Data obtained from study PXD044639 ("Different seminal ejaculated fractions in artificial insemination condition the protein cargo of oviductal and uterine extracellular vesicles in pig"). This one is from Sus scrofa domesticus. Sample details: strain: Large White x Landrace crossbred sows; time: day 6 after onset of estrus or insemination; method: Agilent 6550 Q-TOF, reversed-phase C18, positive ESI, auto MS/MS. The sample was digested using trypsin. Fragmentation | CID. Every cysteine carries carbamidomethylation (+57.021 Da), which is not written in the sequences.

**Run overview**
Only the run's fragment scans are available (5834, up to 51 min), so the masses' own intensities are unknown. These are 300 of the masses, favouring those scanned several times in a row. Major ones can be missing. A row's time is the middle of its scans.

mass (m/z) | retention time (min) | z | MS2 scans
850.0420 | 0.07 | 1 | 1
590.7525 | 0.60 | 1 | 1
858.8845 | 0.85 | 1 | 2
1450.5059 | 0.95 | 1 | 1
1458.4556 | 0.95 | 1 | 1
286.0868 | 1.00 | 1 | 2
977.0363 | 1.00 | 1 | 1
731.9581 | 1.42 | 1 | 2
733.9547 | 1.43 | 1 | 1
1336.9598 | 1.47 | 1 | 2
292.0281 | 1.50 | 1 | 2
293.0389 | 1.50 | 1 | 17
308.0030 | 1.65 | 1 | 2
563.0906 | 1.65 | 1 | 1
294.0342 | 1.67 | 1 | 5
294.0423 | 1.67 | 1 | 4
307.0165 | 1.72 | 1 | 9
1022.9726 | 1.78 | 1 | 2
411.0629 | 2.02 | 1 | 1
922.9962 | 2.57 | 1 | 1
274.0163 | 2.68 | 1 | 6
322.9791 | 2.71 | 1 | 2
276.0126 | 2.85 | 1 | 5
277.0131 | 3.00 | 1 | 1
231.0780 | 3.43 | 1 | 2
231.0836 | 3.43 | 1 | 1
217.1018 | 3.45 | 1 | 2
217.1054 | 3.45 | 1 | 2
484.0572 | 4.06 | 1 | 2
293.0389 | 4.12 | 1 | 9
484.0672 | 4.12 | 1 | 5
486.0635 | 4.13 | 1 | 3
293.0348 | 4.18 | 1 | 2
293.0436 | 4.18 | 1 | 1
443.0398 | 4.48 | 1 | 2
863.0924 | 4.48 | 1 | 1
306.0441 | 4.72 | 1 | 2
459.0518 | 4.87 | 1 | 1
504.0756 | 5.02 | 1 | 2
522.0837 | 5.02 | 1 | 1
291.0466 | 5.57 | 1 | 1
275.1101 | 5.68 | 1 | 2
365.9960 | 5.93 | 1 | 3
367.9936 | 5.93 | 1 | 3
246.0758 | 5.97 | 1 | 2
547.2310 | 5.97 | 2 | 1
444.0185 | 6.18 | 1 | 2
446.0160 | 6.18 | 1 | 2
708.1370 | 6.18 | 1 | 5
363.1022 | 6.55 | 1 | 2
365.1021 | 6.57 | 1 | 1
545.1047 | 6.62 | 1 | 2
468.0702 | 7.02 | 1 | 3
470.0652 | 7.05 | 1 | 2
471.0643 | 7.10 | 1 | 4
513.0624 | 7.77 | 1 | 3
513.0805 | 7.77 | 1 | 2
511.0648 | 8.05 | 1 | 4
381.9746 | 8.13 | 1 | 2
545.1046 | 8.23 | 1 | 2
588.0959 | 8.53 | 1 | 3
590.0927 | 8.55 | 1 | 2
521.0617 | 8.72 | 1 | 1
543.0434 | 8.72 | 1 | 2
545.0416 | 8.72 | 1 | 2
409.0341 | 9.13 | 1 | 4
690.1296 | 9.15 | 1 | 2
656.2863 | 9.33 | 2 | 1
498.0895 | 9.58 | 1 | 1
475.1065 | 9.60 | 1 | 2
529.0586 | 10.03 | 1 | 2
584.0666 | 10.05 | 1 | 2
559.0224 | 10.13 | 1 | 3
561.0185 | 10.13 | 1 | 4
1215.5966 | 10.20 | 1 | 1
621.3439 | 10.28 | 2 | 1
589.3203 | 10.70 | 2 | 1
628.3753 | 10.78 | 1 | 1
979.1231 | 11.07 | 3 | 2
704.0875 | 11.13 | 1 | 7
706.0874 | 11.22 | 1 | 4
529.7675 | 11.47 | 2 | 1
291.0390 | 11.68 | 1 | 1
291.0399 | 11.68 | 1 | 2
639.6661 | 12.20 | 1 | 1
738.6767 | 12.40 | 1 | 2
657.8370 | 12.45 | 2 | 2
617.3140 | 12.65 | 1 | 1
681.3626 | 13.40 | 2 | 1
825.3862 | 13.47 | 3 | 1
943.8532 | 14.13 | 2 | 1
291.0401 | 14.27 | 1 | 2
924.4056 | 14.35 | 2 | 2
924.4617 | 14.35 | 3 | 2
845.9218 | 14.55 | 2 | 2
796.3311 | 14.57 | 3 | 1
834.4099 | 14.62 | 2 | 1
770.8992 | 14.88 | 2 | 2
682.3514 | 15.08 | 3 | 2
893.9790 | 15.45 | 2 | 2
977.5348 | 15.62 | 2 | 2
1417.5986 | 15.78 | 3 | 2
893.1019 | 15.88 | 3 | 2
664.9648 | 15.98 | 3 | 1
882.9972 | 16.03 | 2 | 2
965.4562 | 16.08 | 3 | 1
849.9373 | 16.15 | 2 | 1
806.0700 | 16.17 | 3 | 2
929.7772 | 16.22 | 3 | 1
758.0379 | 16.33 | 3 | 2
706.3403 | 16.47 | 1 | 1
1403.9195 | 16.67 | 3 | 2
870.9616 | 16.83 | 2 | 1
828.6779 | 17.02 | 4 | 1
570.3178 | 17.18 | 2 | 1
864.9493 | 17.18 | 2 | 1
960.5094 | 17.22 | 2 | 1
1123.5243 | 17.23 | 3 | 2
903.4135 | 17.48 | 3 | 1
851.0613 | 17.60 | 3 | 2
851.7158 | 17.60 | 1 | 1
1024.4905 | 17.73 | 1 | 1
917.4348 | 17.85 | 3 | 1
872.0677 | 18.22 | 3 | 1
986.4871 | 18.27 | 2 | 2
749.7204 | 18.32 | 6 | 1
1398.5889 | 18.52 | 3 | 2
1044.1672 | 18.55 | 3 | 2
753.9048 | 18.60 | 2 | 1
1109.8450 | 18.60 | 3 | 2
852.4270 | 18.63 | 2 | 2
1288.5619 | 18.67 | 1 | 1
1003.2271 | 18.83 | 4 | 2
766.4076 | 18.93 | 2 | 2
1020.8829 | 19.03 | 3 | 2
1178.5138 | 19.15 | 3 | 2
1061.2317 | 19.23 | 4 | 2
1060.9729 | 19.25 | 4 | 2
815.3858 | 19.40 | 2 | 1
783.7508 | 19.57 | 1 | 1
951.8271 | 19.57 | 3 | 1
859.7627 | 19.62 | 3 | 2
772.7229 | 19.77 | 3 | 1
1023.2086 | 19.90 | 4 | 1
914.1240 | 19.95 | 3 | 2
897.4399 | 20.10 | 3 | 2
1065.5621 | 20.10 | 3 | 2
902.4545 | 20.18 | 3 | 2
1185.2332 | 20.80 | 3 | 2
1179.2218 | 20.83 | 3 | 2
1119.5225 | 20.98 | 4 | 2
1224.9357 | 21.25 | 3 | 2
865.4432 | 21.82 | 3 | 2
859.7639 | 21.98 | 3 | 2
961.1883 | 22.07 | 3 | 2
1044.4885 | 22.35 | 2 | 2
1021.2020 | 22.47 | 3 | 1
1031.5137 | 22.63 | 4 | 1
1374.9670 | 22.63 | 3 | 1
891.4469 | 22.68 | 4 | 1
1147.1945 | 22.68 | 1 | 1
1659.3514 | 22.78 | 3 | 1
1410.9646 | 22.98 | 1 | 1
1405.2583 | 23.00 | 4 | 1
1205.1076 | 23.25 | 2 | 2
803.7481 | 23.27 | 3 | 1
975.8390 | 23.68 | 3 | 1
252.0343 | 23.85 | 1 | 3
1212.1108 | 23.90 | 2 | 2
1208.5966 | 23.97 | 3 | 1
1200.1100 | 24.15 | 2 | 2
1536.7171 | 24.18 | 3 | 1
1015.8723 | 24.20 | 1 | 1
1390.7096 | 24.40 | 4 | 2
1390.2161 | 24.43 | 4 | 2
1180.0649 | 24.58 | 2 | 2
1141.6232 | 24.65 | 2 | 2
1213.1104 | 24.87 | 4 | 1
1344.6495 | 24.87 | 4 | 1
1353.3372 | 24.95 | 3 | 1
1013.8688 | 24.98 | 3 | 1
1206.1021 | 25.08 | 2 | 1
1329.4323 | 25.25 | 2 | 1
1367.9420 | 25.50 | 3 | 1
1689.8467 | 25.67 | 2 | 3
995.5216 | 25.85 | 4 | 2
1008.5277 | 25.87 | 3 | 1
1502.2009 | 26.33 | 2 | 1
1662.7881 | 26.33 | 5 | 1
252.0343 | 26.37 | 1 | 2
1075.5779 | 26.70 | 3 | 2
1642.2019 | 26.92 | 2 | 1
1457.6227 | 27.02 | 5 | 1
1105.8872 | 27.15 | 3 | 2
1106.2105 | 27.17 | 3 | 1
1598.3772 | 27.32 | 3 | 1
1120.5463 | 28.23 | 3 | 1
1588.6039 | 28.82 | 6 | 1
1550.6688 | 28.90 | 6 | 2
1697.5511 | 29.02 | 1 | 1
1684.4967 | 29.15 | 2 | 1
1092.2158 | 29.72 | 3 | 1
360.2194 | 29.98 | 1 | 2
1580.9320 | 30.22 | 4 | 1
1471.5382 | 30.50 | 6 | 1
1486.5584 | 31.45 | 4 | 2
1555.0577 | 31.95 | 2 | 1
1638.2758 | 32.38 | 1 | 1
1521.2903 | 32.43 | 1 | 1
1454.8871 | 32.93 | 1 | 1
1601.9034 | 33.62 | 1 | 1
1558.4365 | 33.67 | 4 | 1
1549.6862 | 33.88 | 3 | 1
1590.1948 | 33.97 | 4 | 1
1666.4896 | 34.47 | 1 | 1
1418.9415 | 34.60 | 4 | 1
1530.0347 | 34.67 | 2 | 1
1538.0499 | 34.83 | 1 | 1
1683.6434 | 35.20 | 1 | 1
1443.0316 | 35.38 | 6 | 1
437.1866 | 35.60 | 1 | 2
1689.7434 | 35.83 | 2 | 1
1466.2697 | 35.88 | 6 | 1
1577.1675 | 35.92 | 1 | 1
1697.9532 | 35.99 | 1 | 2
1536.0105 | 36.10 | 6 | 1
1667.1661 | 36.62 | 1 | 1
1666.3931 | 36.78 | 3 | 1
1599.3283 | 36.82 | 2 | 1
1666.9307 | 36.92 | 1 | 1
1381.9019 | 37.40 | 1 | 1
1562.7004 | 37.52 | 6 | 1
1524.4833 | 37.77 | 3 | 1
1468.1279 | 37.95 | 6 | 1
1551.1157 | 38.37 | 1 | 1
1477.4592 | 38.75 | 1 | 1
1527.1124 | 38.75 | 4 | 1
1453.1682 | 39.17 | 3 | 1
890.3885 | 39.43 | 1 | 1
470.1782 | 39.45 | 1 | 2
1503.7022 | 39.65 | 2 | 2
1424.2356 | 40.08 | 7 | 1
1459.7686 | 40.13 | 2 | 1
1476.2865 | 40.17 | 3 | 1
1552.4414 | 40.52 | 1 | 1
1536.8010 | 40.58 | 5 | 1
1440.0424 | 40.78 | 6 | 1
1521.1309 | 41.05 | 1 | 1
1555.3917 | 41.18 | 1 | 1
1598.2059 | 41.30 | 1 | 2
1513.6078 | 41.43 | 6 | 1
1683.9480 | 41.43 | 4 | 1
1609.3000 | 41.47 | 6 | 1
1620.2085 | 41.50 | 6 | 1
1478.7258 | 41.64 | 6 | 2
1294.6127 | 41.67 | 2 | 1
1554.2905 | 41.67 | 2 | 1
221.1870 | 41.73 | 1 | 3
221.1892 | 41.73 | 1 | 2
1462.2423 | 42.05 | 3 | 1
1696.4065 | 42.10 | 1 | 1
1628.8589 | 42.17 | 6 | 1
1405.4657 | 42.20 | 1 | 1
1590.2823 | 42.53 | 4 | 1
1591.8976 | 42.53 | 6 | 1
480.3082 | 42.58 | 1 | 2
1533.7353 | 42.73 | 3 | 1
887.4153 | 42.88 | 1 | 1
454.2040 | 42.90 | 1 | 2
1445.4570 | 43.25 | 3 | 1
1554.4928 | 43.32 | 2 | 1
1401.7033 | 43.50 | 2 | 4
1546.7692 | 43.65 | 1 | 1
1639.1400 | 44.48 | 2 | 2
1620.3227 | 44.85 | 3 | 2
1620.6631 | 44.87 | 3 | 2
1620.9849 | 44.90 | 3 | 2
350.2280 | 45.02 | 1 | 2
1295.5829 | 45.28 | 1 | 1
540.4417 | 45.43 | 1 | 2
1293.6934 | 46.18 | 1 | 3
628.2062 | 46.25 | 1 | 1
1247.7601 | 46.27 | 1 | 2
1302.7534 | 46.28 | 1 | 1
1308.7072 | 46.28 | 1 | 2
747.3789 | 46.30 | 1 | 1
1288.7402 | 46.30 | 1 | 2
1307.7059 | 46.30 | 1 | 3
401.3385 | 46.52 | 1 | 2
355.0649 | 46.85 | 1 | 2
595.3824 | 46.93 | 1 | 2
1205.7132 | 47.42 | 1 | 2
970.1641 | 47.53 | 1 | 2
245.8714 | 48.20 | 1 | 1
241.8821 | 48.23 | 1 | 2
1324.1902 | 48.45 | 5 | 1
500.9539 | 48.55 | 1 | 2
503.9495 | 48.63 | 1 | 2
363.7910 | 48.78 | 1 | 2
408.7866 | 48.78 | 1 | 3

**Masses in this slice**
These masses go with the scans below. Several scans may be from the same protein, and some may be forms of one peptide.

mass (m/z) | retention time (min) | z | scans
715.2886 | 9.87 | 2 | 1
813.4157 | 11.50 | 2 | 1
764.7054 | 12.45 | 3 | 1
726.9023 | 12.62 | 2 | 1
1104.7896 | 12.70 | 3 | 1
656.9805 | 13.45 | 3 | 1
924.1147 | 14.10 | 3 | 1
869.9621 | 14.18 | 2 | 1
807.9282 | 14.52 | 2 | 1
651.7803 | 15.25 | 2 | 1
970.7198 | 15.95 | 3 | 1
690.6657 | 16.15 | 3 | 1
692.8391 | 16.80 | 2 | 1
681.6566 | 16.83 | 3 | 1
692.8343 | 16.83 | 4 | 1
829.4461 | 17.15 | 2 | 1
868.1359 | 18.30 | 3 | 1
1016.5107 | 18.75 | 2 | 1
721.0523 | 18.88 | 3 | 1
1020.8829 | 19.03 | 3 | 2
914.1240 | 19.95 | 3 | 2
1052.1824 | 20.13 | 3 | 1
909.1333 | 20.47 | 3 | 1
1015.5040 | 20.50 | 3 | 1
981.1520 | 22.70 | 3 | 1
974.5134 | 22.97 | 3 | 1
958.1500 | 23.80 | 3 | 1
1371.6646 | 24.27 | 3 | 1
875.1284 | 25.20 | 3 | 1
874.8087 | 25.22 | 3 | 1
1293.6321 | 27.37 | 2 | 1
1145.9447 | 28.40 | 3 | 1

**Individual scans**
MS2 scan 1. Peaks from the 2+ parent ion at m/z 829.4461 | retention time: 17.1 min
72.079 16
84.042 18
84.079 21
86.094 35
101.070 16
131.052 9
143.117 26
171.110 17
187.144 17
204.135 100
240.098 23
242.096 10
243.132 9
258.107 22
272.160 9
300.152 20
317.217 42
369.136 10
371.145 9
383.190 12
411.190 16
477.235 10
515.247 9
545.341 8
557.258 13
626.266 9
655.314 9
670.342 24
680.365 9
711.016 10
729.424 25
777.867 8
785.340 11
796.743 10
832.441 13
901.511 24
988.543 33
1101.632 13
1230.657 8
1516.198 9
First choice: GLEQELSATGQQVLGK
Confidence in the match: high, 99%
Identified fragments:
* 72.08 = V immonium
* 84.08 = K-NH3 immonium
* 86.09 = L/I immonium
* 101.07 = Q immonium
* 143.12 = a2
* 171.11 = b2
* 204.14 = y2
* 240.10 = int(EQ-H2O)
* 243.13 = int(LE)
* 258.11 = int(EQ)
* 272.16 = a3
* 300.15 = b3
* 317.22 = y3
* 411.19 = b4-NH3
* 557.26 = b5
* 670.34 = b6
* 729.42 = y7
* 901.51 = y9
* 988.54 = y10
* 1101.63 = y11
* 1230.66 = y12

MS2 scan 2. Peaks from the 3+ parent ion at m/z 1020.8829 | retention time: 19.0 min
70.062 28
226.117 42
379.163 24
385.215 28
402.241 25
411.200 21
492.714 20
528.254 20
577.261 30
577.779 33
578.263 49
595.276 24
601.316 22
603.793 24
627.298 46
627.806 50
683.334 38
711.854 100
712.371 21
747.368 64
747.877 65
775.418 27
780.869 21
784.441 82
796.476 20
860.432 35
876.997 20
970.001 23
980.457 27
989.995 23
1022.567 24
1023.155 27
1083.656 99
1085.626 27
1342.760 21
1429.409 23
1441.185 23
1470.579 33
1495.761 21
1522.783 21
First choice: (ac)-M(ox)LREEHEVAVLGAPQTSAPVATTVINIR
Confidence in the match: fairly high, 90%
Identified fragments:
* 70.06 = P immonium
* 226.12 = int(GAP)
* 385.22 = y3-NH3
* 402.24 = y3
* 577.26 = b9 2+
* 683.33 = b11 2+
* 711.85 = b12 2+
* 747.37 = b13 2+
* 747.88 = b13 2+ isotope
* 775.42 = y15-H2O 2+
* 784.44 = y15 2+
* 980.46 = b18-H2O 2+
* 1083.66 = y10
* 1342.76 = y13

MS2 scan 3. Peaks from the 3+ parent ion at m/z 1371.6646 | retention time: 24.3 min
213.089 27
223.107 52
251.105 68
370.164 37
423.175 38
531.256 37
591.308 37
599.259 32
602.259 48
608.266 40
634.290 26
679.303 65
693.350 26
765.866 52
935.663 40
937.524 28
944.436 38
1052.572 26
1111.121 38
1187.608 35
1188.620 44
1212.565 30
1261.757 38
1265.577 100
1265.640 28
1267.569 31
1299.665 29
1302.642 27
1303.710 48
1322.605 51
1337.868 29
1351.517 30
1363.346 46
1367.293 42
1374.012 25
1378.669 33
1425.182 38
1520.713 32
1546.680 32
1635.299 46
First choice: SYPGSQLDILIDQGKDDQFLSDGQLLPDNFIAACTEK isolated at M+1
Confidence in the match: low, 50%
Identified fragments:
* 223.11 = a2
* 251.11 = b2
* 602.26 = b6-H2O
* 608.27 = y5
* 679.30 = y6
* 944.44 = b9-NH3
* 1187.61 = b11
* 1188.62 = b11 isotope
* 1265.58 = y11
* 1302.64 = b12
* 1378.67 = y12

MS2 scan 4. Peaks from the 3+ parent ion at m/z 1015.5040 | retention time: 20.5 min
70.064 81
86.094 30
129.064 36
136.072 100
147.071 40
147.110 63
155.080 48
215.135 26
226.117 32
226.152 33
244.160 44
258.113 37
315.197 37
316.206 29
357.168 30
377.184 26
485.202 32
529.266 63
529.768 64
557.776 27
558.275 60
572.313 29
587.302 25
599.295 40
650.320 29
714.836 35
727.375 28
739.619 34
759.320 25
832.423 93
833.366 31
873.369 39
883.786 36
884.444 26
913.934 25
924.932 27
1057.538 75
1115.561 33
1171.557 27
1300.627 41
First choice: ELEQVCNPIISGLYQGAGGPGAGGFGAQAPK isolated at M+1
Confidence in the match: very low, 35%
Next best: ELEQVCNPIISGLYQ(deam)GAGGPGAGGFGAQAPK [very low, 35%]
Deamidation and a 13C precursor both add about 1 Da.
Identified fragments under the best match:
* 70.06 = P immonium
* 86.09 = L/I immonium
* 136.07 = Y immonium
* 147.11 = y1
* 215.14 = a2
* 226.12 = int(PGA)
* 226.15 = y2-H2O
* 244.16 = y2
* 315.20 = y3
* 529.27 = y12 2+
* 529.77 = y12 2+ isotope
* 557.78 = y13 2+
* 558.28 = y13 2+ isotope
* 599.30 = b5
* 650.32 = y16 2+
* 759.32 = b6
* 832.42 = y9
* 873.37 = b7
* 1057.54 = y12
* 1171.56 = y14

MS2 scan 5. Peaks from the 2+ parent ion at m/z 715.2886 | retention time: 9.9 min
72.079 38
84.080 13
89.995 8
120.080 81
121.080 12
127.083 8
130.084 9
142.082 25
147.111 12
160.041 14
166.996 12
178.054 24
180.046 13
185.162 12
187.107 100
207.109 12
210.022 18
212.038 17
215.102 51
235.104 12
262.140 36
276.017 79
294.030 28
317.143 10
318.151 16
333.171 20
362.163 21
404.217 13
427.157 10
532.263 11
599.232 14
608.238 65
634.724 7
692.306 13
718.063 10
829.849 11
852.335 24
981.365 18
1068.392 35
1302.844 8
First choice: DVFSECCQAADK
Confidence in the match: high, 99%
Identified fragments:
* 72.08 = V immonium
* 84.08 = K-NH3 immonium
* 120.08 = F immonium
* 130.08 = y1-NH3
* 147.11 = y1
* 187.11 = a2
* 215.10 = b2
* 235.10 = int(FS)
* 262.14 = y2
* 333.17 = y3
* 362.16 = b3
* 404.22 = y4
* 532.26 = y5
* 599.23 = y10-H2O 2+
* 608.24 = y10 2+
* 692.31 = y6
* 852.34 = y7
* 981.37 = y8
* 1068.39 = y9

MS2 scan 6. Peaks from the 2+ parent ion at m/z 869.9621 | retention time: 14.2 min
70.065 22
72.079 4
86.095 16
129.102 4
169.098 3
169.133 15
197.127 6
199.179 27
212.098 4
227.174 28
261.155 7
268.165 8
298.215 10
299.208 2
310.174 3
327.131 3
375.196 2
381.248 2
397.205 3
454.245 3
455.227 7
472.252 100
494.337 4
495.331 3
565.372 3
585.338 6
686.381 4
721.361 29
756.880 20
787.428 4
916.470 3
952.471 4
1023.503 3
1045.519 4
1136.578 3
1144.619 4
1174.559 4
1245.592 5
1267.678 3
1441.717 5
First choice: LIAPVAEEETTIPNNK
Confidence in the match: high, 99%
Identified fragments:
* 70.07 = P immonium
* 72.08 = V immonium
* 86.10 = L/I immonium
* 129.10 = y1-H2O
* 169.10 = int(AP)
* 169.13 = int(PV-CO)
* 197.13 = int(PV)
* 199.18 = a2
* 227.17 = b2
* 261.16 = y2
* 268.17 = int(APV)
* 298.22 = b3
* 375.20 = y3
* 381.25 = int(IAPV)
* 397.21 = int(PVAE)
* 455.23 = y4-NH3
* 472.25 = y4
* 494.34 = b5
* 565.37 = b6
* 585.34 = y5
* 686.38 = y6
* 721.36 = y13 2+
* 756.88 = y14 2+
* 787.43 = y7
* 916.47 = y8
* 1045.52 = y9
* 1136.58 = b11-H2O
* 1174.56 = y10
* 1245.59 = y11
* 1267.68 = b12
* 1441.72 = y13

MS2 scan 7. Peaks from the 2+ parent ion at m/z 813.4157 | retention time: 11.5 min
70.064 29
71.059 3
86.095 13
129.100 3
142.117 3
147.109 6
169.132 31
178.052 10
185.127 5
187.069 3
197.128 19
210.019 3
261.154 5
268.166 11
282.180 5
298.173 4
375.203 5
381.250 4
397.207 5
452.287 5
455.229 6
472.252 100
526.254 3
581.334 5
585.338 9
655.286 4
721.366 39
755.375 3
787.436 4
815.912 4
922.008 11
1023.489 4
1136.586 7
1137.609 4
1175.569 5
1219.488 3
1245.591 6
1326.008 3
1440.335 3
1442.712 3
Relative to scan 6, this peptide measures about 113.09 Da lighter. Shared peaks include scan 6's y2, y3, y4, y5, y7, y11 and y13 2+. Shifted by that mass: that scan's b3 to 185.13 (b2 here), b5 to 381.25 (b4 here), b6 to 452.29 (b5 here).
First choice: IAPVAEEETTIPNNK
Confidence in the match: high, 99%
Identified fragments:
* 70.06 = P immonium
* 86.10 = L/I immonium
* 169.13 = int(PV-CO)
* 185.13 = b2
* 197.13 = int(PV)
* 261.15 = y2
* 268.17 = int(APV)
* 282.18 = b3
* 375.20 = y3
* 381.25 = b4
* 397.21 = int(PVAE)
* 452.29 = b5
* 455.23 = y4-NH3
* 472.25 = y4
* 526.25 = int(PVAEE)
* 581.33 = b6
* 585.34 = y5
* 721.37 = y13 2+
* 787.44 = y7
* 1023.49 = b10-H2O
* 1136.59 = b11-H2O
* 1245.59 = y11

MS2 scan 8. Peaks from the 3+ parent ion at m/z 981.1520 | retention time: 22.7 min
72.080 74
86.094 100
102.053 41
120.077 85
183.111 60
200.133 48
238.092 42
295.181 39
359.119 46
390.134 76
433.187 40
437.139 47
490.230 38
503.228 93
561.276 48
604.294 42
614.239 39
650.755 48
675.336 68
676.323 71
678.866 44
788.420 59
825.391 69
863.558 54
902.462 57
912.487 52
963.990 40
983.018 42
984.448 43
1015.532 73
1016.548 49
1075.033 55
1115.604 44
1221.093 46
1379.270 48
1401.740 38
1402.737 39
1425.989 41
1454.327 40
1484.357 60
First choice: INGM(ox)APPQPDSQEGFLQVLNLANDEVK isolated at M+1
Confidence in the match: medium, 80%
Identified fragments:
* 72.08 = V immonium
* 86.09 = L/I immonium
* 359.12 = int(NDE)
* 503.23 = b5
* 604.29 = y5
* 614.24 = int(PDSQEG)
* 675.34 = y6
* 788.42 = y7
* 825.39 = b8
* 902.46 = y8
* 1015.53 = y9

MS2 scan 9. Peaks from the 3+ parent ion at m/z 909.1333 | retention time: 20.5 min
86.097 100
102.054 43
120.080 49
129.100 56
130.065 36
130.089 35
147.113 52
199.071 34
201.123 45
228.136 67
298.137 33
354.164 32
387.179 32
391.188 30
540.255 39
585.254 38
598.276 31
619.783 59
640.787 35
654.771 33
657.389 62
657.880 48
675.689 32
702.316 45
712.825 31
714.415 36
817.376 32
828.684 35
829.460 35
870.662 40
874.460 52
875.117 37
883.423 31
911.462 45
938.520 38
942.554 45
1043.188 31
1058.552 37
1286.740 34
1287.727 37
First choice: GASISHCPNSNLSLSSGLLNVQEVLK isolated at M+1
Confidence in the match: low, 50%
Identified fragments:
* 86.10 = L/I immonium
* 102.05 = E immonium
* 130.09 = y1-NH3
* 147.11 = y1
* 619.78 = b12 2+
* 883.42 = b18-NH3 2+
* 942.55 = y8
* 1286.74 = y12

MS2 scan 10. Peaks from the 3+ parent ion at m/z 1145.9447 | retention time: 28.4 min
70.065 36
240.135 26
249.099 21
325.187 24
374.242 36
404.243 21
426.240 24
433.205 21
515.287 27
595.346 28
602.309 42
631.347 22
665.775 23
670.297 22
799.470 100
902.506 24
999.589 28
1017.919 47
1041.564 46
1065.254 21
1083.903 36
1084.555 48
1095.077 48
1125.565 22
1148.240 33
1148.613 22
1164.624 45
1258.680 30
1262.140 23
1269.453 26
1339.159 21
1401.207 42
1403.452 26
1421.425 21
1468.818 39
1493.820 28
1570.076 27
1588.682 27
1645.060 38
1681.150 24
First choice: EATTLANGVLASLNLPAAIEDISGDTVPQSILNK
Confidence in the match: low, 60%
Identified fragments:
* 70.07 = P immonium
* 240.14 = int(PAA)
* 325.19 = int(NLP)
* 374.24 = y3
* 426.24 = int(TVPQ)
* 799.47 = y7
* 999.59 = y9
* 1041.56 = b11
* 1258.68 = y12
* 1468.82 = b15

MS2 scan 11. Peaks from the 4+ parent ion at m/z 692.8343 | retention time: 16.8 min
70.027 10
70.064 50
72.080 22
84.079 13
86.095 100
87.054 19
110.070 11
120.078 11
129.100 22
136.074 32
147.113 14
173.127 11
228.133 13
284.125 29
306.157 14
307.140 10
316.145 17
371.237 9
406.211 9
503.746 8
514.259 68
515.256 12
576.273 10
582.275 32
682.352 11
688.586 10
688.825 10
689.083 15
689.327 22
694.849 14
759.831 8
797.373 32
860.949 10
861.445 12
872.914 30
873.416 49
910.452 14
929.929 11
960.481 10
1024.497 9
First choice: RDELPADLNPLEHDFVEDKEVCK
Confidence in the match: fairly high, 90%
Identified fragments:
* 70.06 = P immonium
* 72.08 = V immonium
* 86.10 = L/I immonium
* 87.05 = N immonium
* 110.07 = H immonium
* 120.08 = F immonium
* 147.11 = y1
* 228.13 = int(LN)
* 284.13 = int(PAD)
* 306.16 = b5 2+
* 307.14 = y2
* 406.21 = y3
* 503.75 = y8 2+
* 514.26 = b4
* 582.28 = y14 3+
* 682.35 = b6
* 688.59 = precursor-NH3 4+
* 797.37 = b7
* 872.91 = y14 2+
* 873.42 = b15-NH3 2+
* 910.45 = b8
* 929.93 = y15 2+
* 1024.50 = b9

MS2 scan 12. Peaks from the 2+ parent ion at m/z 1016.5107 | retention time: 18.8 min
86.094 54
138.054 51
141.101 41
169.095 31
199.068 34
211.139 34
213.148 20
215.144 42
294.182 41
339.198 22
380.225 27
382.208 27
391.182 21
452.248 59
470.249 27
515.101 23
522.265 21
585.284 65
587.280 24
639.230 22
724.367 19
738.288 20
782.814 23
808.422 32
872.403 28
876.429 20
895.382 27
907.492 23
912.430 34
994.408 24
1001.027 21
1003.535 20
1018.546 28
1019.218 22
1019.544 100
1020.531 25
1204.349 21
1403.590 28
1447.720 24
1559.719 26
First choice: APITSDPTEAAAVGAVEASFK
Confidence in the match: medium, 80%
Identified fragments:
* 86.09 = L/I immonium
* 141.10 = a2
* 169.10 = b2
* 294.18 = y2
* 452.25 = y4
* 470.25 = b5
* 585.28 = b6
* 724.37 = y15 2+
* 808.42 = y8
* 907.49 = y9
* 912.43 = b9
* 1447.72 = y15

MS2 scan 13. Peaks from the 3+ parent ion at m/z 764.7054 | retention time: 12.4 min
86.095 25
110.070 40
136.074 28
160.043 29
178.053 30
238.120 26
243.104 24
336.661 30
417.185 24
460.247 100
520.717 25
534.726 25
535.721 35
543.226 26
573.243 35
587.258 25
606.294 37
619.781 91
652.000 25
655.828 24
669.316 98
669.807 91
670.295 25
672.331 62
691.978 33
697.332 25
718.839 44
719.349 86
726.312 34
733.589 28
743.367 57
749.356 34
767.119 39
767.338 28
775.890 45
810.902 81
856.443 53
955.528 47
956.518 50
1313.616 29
First choice: SGYHQAASEHGLVVIAPDTSPR
Confidence in the match: fairly high, 90%
Identified fragments:
* 86.10 = L/I immonium
* 110.07 = H immonium
* 136.07 = Y immonium
* 460.25 = y4
* 534.73 = b10 2+
* 573.24 = b5
* 619.78 = b12 2+
* 669.32 = b13 2+
* 672.33 = y6
* 718.84 = b14 2+
* 743.37 = y7
* 810.90 = b16 2+
* 856.44 = y8
* 955.53 = y9

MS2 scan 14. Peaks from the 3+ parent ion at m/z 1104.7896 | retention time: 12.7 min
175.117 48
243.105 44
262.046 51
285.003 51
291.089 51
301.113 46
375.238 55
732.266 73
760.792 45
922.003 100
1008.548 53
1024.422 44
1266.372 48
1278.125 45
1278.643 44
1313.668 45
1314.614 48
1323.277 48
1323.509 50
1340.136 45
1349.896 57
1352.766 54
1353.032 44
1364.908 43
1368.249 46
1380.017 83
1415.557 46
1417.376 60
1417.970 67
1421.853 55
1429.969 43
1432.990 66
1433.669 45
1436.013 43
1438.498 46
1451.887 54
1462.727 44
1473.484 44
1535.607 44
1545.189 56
First choice: DEGCRNPGFQNDEICVESQNTSGNDNSLR
Confidence in the match: low, 60%
Identified fragments:
* 175.12 = y1
* 375.24 = y3
* 732.27 = b6

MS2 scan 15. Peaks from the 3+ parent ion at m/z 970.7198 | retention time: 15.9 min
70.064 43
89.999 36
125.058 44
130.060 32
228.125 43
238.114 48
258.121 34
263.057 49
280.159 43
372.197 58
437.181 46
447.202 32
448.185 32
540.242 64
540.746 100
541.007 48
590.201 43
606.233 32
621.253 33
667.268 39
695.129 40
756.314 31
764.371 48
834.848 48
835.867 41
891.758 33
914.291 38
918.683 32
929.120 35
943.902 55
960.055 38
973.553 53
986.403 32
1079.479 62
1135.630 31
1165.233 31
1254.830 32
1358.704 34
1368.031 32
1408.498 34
First choice: CYISQSLTCEPACTCPPAFM(ox)EDTR
Confidence in the match: low, 60%
Identified fragments:
* 70.06 = P immonium
* 437.18 = b3
* 540.24 = y9 2+
* 667.27 = y5
* 834.85 = y14 2+
* 1079.48 = y9

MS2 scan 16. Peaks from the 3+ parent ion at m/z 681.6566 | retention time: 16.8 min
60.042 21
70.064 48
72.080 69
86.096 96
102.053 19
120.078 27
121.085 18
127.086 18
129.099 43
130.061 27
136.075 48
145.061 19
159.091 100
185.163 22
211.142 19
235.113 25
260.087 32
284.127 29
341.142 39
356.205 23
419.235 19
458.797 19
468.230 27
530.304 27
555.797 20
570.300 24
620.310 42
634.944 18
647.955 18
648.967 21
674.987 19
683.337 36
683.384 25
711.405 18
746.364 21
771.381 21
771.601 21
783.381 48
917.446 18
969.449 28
First choice: DGSVQKPGFSAWYNSFPR
Confidence in the match: fairly high, 85%
Identified fragments:
* 70.06 = P immonium
* 72.08 = V immonium
* 120.08 = F immonium
* 136.08 = Y immonium
* 145.06 = a2
* 159.09 = W immonium
* 260.09 = b3
* 341.14 = b4-H2O
* 419.24 = y3
* 620.31 = y5
* 783.38 = y6
* 969.45 = y7

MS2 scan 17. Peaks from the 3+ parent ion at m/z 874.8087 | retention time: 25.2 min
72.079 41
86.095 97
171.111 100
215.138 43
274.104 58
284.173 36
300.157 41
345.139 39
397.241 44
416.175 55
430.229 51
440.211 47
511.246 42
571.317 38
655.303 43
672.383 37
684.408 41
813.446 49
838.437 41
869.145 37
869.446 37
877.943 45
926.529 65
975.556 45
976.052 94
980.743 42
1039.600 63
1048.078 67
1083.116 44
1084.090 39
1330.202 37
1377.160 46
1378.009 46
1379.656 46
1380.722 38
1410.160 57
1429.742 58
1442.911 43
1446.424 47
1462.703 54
First choice: IGESAAGSPVSTELGQVLIEISSIHK
Confidence in the match: fairly high, 90%
Identified fragments:
* 72.08 = V immonium
* 86.10 = L/I immonium
* 171.11 = b2
* 274.10 = int(GES)
* 284.17 = y2
* 300.16 = b3
* 345.14 = int(GESA)
* 440.21 = b5-H2O
* 511.25 = b6-H2O
* 571.32 = y5
* 655.30 = b8-H2O
* 684.41 = y6
* 813.45 = y7
* 869.15 = precursor-NH3 3+
* 869.45 = b10
* 926.53 = y8
* 975.56 = y18 2+
* 976.05 = y18 2+ isotope
* 1039.60 = y9

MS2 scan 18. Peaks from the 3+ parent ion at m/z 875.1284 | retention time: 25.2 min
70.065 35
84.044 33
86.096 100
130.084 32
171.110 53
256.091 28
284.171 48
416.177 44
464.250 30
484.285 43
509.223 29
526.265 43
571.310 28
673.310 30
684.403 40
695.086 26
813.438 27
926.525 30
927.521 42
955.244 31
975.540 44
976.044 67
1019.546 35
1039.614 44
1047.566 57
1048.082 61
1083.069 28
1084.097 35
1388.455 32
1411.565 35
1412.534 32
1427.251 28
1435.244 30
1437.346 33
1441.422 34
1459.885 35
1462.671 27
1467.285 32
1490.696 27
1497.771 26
First choice: IGESAAGSPVSTELGQVLIEISSIHK isolated at M+1
Confidence in the match: fairly high, 85%
Identified fragments:
* 70.07 = P immonium
* 84.04 = E-H2O immonium
* 86.10 = L/I immonium
* 130.08 = y1-NH3
* 171.11 = b2
* 284.17 = y2
* 484.29 = y4
* 571.31 = y5
* 673.31 = b8
* 684.40 = y6
* 813.44 = y7
* 926.53 = y8
* 927.52 = y8 isotope
* 975.54 = y18 2+
* 976.04 = y18 2+ isotope
* 1039.61 = y9
* 1047.57 = y20 2+
* 1083.07 = y21 2+

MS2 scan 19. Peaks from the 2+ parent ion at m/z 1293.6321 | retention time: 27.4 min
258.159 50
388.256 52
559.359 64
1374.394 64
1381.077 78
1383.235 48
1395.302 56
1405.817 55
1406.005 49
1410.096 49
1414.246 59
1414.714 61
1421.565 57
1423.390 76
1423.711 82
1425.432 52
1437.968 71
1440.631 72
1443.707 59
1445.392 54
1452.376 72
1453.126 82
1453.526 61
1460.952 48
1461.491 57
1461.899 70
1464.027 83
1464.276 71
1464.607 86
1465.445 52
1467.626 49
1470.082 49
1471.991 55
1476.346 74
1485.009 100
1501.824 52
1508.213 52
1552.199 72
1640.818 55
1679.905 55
First choice: ASDSPIDLFYGDFVGDISEAVIQK
Confidence in the match: low, 60%
Identified fragments:
* 388.26 = y3
* 1640.82 = y15

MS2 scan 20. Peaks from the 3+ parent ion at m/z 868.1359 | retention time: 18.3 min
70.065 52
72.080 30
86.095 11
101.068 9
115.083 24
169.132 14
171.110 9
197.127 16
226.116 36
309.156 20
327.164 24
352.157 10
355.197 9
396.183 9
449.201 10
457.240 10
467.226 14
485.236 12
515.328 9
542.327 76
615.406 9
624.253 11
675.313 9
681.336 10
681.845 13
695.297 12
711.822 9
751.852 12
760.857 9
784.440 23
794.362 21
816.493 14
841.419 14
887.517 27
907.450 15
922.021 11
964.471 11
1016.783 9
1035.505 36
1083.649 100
First choice: EEHEVAVLGAPQTSAPVATTVINIR
Confidence in the match: fairly high, 90%
Identified fragments:
* 70.07 = P immonium
* 72.08 = V immonium
* 86.10 = L/I immonium
* 169.13 = int(PV-CO)
* 197.13 = int(PV)
* 226.12 = int(PQ)
* 309.16 = int(PQT-H2O)
* 327.16 = int(PQT)
* 355.20 = int(SAPV)
* 485.24 = int(PQTSA)
* 515.33 = y4
* 542.33 = y10 2+
* 624.25 = b5
* 681.34 = b13 2+
* 695.30 = b6
* 751.85 = b15-NH3 2+
* 784.44 = y15 2+
* 794.36 = b7
* 816.49 = y7
* 887.52 = y8
* 907.45 = b8
* 964.47 = b9
* 1035.51 = b10
* 1083.65 = y10

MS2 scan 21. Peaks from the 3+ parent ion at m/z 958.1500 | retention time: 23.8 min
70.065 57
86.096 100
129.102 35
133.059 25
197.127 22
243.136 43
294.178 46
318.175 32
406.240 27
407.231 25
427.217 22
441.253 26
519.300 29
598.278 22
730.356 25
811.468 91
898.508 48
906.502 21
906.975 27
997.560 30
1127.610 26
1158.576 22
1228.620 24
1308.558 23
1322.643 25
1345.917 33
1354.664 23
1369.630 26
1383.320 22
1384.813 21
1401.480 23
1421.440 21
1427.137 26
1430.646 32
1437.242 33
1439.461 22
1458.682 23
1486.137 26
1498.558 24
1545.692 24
First choice: EPLFEPVTSLDSFGNLEVSPPVTVNGK
Confidence in the match: low, 60%
Identified fragments:
* 70.07 = P immonium
* 86.10 = L/I immonium
* 129.10 = y1-H2O
* 318.18 = y3
* 406.24 = y8 2+
* 427.22 = int(EPVT)
* 598.28 = b5-H2O
* 811.47 = y8
* 898.51 = y9
* 997.56 = y10
* 1228.62 = b11

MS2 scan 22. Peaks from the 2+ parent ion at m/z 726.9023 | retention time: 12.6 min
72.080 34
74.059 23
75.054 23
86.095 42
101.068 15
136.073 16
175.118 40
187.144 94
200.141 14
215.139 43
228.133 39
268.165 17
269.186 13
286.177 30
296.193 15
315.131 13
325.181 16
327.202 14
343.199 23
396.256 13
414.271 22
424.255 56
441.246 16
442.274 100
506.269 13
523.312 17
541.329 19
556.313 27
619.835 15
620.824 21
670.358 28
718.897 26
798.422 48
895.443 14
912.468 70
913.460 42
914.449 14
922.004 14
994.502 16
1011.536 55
First choice: TLAGVVNGANNPGIR
Confidence in the match: high, 99%
Identified fragments:
* 72.08 = V immonium
* 74.06 = a1
* 86.10 = L/I immonium
* 175.12 = y1
* 187.14 = a2
* 215.14 = b2
* 228.13 = int(AGV)
* 268.17 = b3-H2O
* 286.18 = b3
* 325.18 = b4-H2O
* 327.20 = int(AGVV)
* 343.20 = b4
* 414.27 = a5
* 424.26 = b5-H2O
* 442.27 = b5
* 506.27 = y10 2+
* 541.33 = b6
* 556.31 = y5
* 619.84 = y13 2+
* 670.36 = y6
* 798.42 = y8
* 895.44 = y9-NH3
* 912.47 = y9
* 994.50 = b11-NH3
* 1011.54 = b11

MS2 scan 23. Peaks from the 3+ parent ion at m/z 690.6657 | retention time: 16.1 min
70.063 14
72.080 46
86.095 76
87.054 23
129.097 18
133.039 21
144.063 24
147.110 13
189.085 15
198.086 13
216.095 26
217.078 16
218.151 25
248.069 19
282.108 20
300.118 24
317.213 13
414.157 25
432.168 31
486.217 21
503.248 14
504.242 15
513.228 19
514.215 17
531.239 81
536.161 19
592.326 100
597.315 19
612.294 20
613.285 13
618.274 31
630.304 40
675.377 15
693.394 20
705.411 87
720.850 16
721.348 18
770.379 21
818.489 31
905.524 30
First choice: DTTNVVSCCQSLLSSTVAK
Confidence in the match: high, 99%
Identified fragments:
* 72.08 = V immonium
* 86.10 = L/I immonium
* 87.05 = N immonium
* 147.11 = y1
* 189.09 = a2
* 198.09 = int(TN-H2O)
* 216.10 = int(TN)
* 217.08 = b2
* 218.15 = y2
* 248.07 = int(SC)
* 300.12 = b3-H2O
* 317.21 = y3
* 414.16 = b4-H2O
* 432.17 = b4
* 513.23 = b5-H2O
* 514.22 = b5-NH3
* 531.24 = b5
* 592.33 = y6
* 597.32 = y11 2+
* 612.29 = b6-H2O
* 613.29 = b6-NH3
* 630.30 = b6
* 705.41 = y7
* 720.85 = y13 2+
* 721.35 = y13 2+ isotope
* 770.38 = y14 2+
* 818.49 = y8
* 905.52 = y9

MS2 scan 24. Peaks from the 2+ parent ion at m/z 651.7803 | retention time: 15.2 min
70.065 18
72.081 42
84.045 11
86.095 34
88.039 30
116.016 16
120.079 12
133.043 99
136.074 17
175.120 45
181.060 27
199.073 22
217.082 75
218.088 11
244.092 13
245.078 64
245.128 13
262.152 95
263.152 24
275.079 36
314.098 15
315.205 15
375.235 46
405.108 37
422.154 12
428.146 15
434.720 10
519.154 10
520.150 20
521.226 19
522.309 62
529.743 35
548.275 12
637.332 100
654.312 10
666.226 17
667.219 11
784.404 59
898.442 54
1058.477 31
First choice: DECNFDFISR
Confidence in the match: high, 99%
Identified fragments:
* 84.05 = E-H2O immonium
* 86.10 = L/I immonium
* 88.04 = a1
* 120.08 = F immonium
* 133.04 = C(cam) immonium
* 175.12 = y1
* 217.08 = a2
* 245.08 = b2
* 245.13 = y2-NH3
* 262.15 = y2
* 375.24 = y3
* 405.11 = b3
* 422.15 = int(CNF)
* 519.15 = b4
* 521.23 = y8-NH3 2+
* 522.31 = y4
* 529.74 = y8 2+
* 637.33 = y5
* 666.23 = b5
* 784.40 = y6
* 898.44 = y7
* 1058.48 = y8

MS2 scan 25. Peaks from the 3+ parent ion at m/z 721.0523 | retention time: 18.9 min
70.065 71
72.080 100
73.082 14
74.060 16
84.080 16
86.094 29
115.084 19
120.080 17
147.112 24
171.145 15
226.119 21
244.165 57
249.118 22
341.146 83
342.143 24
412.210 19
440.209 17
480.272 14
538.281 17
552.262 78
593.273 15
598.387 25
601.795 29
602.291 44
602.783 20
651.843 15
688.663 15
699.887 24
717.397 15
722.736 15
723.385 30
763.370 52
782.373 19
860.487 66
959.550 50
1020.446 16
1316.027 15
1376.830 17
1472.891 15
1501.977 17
First choice: VVNHSPEPQDVVFDIQIPK
Confidence in the match: fairly high, 90%
Identified fragments:
* 70.07 = P immonium
* 72.08 = V immonium
* 73.08 = V immonium isotope
* 74.06 = y1 2+
* 84.08 = K-NH3 immonium
* 86.09 = L/I immonium
* 120.08 = F immonium
* 147.11 = y1
* 226.12 = int(PQ)
* 244.17 = y2
* 341.15 = int(PQD)
* 440.21 = int(PQDV)
* 480.27 = y8 2+
* 552.26 = b10 2+
* 593.27 = b11-NH3 2+
* 598.39 = y5
* 601.80 = b11 2+
* 699.89 = y12 2+
* 763.37 = b7
* 782.37 = b14 2+
* 860.49 = y7
* 959.55 = y8

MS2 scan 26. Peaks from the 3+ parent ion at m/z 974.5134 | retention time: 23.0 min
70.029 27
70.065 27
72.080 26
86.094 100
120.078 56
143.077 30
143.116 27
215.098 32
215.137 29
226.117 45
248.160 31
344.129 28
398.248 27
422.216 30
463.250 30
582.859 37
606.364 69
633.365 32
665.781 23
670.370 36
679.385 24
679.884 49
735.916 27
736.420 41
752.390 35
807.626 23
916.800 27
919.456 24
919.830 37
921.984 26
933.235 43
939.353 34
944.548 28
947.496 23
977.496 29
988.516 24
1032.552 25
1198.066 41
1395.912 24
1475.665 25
First choice: LHEILPQLGINEIFGDNANLSGITNTK
Confidence in the match: fairly high, 90%
Identified fragments:
* 70.07 = P immonium
* 86.09 = L/I immonium
* 248.16 = y2
* 463.25 = y4
* 606.36 = b5
* 633.37 = y6
* 670.37 = b12-H2O 2+
* 679.39 = b12 2+
* 735.92 = b13 2+
* 736.42 = b13 2+ isotope
* 944.55 = b8

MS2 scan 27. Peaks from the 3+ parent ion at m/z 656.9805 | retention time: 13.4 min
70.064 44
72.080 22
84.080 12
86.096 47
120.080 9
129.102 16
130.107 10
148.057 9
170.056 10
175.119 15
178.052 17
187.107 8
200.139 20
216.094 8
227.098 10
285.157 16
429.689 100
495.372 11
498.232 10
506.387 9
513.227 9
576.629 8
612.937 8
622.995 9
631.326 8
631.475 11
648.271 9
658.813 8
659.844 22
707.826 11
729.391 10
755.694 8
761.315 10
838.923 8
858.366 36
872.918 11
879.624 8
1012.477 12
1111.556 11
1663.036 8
First choice: IPYHFPEAGVPENNNDR
Confidence in the match: fairly high, 90%
Identified fragments:
* 70.06 = P immonium
* 72.08 = V immonium
* 86.10 = L/I immonium
* 120.08 = F immonium
* 175.12 = y1
* 429.69 = y7 2+
* 761.32 = y6
* 858.37 = y7
* 1012.48 = b9
* 1111.56 = b10

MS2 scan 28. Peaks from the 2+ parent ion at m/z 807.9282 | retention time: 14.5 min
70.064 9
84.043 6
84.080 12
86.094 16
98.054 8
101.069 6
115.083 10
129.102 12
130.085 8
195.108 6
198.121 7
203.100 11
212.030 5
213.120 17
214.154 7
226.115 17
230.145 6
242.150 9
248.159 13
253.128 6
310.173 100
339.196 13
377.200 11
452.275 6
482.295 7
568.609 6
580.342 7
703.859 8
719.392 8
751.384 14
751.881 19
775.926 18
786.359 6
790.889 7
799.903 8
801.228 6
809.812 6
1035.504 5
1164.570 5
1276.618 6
First choice: IPQIQGNM(ox)INLETK
Confidence in the match: fairly high, 90%
Identified fragments:
* 70.06 = P immonium
* 84.04 = E-H2O immonium
* 84.08 = K-NH3 immonium
* 86.09 = L/I immonium
* 101.07 = Q immonium
* 129.10 = y1-H2O
* 130.09 = y1-NH3
* 230.15 = y2-H2O
* 248.16 = y2
* 339.20 = b3
* 377.20 = y3
* 580.34 = b5
* 751.38 = y13 2+
* 751.88 = y13 2+ isotope
* 775.93 = precursor-CH4SO 2+
* 1035.50 = y9

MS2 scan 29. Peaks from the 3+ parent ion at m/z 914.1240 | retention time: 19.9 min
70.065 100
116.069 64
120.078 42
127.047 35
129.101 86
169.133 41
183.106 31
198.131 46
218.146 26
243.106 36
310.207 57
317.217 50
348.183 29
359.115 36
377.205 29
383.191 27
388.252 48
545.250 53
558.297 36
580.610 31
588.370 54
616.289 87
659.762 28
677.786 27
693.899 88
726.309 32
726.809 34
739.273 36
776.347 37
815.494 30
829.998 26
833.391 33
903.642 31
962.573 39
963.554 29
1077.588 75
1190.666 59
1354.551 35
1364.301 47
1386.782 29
First choice: KEDTAASSTSSSSDPVLDFNISLAVAK
Confidence in the match: fairly high, 90%
Identified fragments:
* 70.07 = P immonium
* 120.08 = F immonium
* 129.10 = y1-H2O
* 218.15 = y2
* 317.22 = y3
* 388.25 = y4
* 545.25 = b5
* 588.37 = y6
* 616.29 = b6
* 677.79 = b14 2+
* 693.90 = y13 2+
* 726.31 = b15 2+
* 726.81 = b15 2+ isotope
* 815.49 = y8
* 962.57 = y9
* 1077.59 = y10
* 1190.67 = y11
* 1354.55 = b14
* 1386.78 = y13

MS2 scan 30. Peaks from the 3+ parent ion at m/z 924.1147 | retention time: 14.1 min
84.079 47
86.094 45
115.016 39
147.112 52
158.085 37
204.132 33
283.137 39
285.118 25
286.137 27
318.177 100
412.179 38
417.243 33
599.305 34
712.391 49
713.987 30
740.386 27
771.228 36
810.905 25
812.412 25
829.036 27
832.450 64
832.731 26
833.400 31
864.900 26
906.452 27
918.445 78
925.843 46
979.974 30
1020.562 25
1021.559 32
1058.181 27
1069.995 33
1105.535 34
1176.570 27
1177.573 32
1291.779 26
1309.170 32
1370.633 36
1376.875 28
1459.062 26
First choice: KGDGLQLPAADGAAGSNAADSANTSLVNGK
Confidence in the match: fairly high, 90%
Identified fragments:
* 84.08 = K-NH3 immonium
* 86.09 = L/I immonium
* 147.11 = y1
* 204.13 = y2
* 283.14 = b3-H2O
* 286.14 = int(DGL)
* 318.18 = y3
* 412.18 = int(PAADG)
* 417.24 = y4
* 599.31 = b6
* 712.39 = b7
* 832.45 = y8
* 833.40 = b19 2+
* 918.45 = precursor-NH3 3+
* 1105.54 = y11
* 1176.57 = y12
* 1177.57 = b26 2+

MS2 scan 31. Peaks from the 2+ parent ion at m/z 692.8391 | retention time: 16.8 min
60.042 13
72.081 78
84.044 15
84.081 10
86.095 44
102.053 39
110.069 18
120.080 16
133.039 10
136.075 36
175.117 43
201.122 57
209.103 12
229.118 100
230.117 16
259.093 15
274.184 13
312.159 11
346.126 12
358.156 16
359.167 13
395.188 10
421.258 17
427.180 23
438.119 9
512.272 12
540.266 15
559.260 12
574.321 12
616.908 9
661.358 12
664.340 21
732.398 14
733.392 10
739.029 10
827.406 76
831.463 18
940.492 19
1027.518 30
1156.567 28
First choice: VEESIYNEFVR
Confidence in the match: high, 99%
Identified fragments:
* 72.08 = V immonium
* 84.04 = E-H2O immonium
* 86.10 = L/I immonium
* 120.08 = F immonium
* 136.08 = Y immonium
* 175.12 = y1
* 201.12 = a2
* 229.12 = b2
* 259.09 = int(EE)
* 274.18 = y2
* 346.13 = int(EES)
* 358.16 = b3
* 421.26 = y3
* 427.18 = b4-H2O
* 540.27 = b5-H2O
* 664.34 = y5
* 827.41 = y6
* 940.49 = y7
* 1027.52 = y8
* 1156.57 = y9

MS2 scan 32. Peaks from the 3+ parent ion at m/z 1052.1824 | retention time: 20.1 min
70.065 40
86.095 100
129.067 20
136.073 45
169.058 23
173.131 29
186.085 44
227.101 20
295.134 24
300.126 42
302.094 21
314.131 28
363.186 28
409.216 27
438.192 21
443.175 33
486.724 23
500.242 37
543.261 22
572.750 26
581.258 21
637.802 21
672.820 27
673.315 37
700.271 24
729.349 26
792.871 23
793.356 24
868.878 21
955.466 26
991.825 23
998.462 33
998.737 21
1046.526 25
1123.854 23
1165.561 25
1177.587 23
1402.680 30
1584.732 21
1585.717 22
First choice: SPEEGAETPVYLALLPSDAEGPHGQFVSEK
Confidence in the match: low, 60%
Identified fragments:
* 70.07 = P immonium
* 86.10 = L/I immonium
* 136.07 = Y immonium
* 314.13 = b3
* 363.19 = y3
* 443.18 = b4
* 543.26 = y10 2+
* 700.27 = b7
* 792.87 = y15 2+
* 1177.59 = y22 2+
* 1584.73 = y15

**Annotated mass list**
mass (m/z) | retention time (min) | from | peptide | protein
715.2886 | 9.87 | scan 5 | DVFSECCQAADK | ALB
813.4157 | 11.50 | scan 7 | IAPVAEEETTIPNNK | LDHB
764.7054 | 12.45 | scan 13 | SGYHQAASEHGLVVIAPDTSPR | ESD
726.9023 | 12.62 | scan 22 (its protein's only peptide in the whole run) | TLAGVVNGANNPGIR | Acid sphingomyelinase-like phosphodiesterase (A0A480YIE4) (rests on one peptide)
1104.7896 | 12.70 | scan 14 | DEGCRNPGFQNDEICVESQNTSGNDNSLR (uncertain) | SLC28A3, if the peptide is right
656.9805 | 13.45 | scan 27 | IPYHFPEAGVPENNNDR | a variant or close relative of CLU
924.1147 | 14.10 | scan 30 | KGDGLQLPAADGAAGSNAADSANTSLVNGK | Calcium-transporting ATPase (A0A8D1L1N1)
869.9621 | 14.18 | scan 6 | LIAPVAEEETTIPNNK | LDHB
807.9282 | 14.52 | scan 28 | IPQIQGNM(ox)INLETK | SLC15A2
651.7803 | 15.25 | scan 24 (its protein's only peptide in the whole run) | DECNFDFISR | CD59 (rests on one peptide)
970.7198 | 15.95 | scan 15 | CYISQSLTCEPACTCPPAFM(ox)EDTR (uncertain) | Mucin 4, cell surface associated (A0A4X1TNC5), if the peptide is right
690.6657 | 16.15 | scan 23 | DTTNVVSCCQSLLSSTVAK | SLC28A3
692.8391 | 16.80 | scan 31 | VEESIYNEFVR | ALDH1A1
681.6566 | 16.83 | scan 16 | DGSVQKPGFSAWYNSFPR | DMBT1
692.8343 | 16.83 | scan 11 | RDELPADLNPLEHDFVEDKEVCK | ALB
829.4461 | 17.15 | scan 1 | GLEQELSATGQQVLGK | Small integral membrane protein 22 (A0A8D1M3Y9)
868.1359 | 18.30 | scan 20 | EEHEVAVLGAPQTSAPVATTVINIR | Uncharacterized protein (A0A8D1PCL8)
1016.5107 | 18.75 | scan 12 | APITSDPTEAAAVGAVEASFK (uncertain) | PKM, if the peptide is right
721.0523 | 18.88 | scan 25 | VVNHSPEPQDVVFDIQIPK | ITIH2
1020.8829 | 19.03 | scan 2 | (ac)-M(ox)LREEHEVAVLGAPQTSAPVATTVINIR | Uncharacterized protein (A0A8D1PCL8)
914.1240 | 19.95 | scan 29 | KEDTAASSTSSSSDPVLDFNISLAVAK | NHERF1
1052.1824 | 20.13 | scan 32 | SPEEGAETPVYLALLPSDAEGPHGQFVSEK (uncertain) | -
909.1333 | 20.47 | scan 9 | GASISHCPNSNLSLSSGLLNVQEVLK isolated at M+1 (uncertain) | GDA, if the peptide is right
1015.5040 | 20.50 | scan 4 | ELEQVCNPIISGLYQGAGGPGAGGFGAQAPK isolated at M+1 (only a guess) | HSPA1B, if the peptide is right
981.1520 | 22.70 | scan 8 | INGM(ox)APPQPDSQEGFLQVLNLANDEVK isolated at M+1 (uncertain) | SLC15A2, if the peptide is right
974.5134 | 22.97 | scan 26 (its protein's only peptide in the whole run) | LHEILPQLGINEIFGDNANLSGITNTK | Serpin domain-containing protein (A0A8D1CPR0) (rests on one peptide)
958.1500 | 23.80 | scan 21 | EPLFEPVTSLDSFGNLEVSPPVTVNGK (uncertain) | Protein-arginine deiminase (A0A8D1EJ03), if the peptide is right
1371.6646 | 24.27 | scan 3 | SYPGSQLDILIDQGKDDQFLSDGQLLPDNFIAACTEK isolated at M+1 (only a guess) | ESD, if the peptide is right
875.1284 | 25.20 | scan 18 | IGESAAGSPVSTELGQVLIEISSIHK isolated at M+1 | BAIAP2L1
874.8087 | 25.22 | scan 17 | IGESAAGSPVSTELGQVLIEISSIHK | BAIAP2L1
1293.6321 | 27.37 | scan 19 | ASDSPIDLFYGDFVGDISEAVIQK (uncertain) | GDA, if the peptide is right
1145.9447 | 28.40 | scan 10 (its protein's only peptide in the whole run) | EATTLANGVLASLNLPAAIEDISGDTVPQSILNK (uncertain) | PDCD6IP, if the peptide is right (rests on one peptide)

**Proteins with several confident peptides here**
- Scans 2 and 20: 2 peptides of Uncharacterized protein (A0A8D1PCL8). These scans cover residues 21-48 of its 145 residues.
- Scans 5 and 11: 2 peptides of Albumin (ALB, P08835). These scans cover residues 186-197 and 318-340 of its 607 residues.
- Scans 6 and 7: 2 peptides of L-lactate dehydrogenase B chain (LDHB, P00336). These scans cover residues 8-23 of its 334 residues.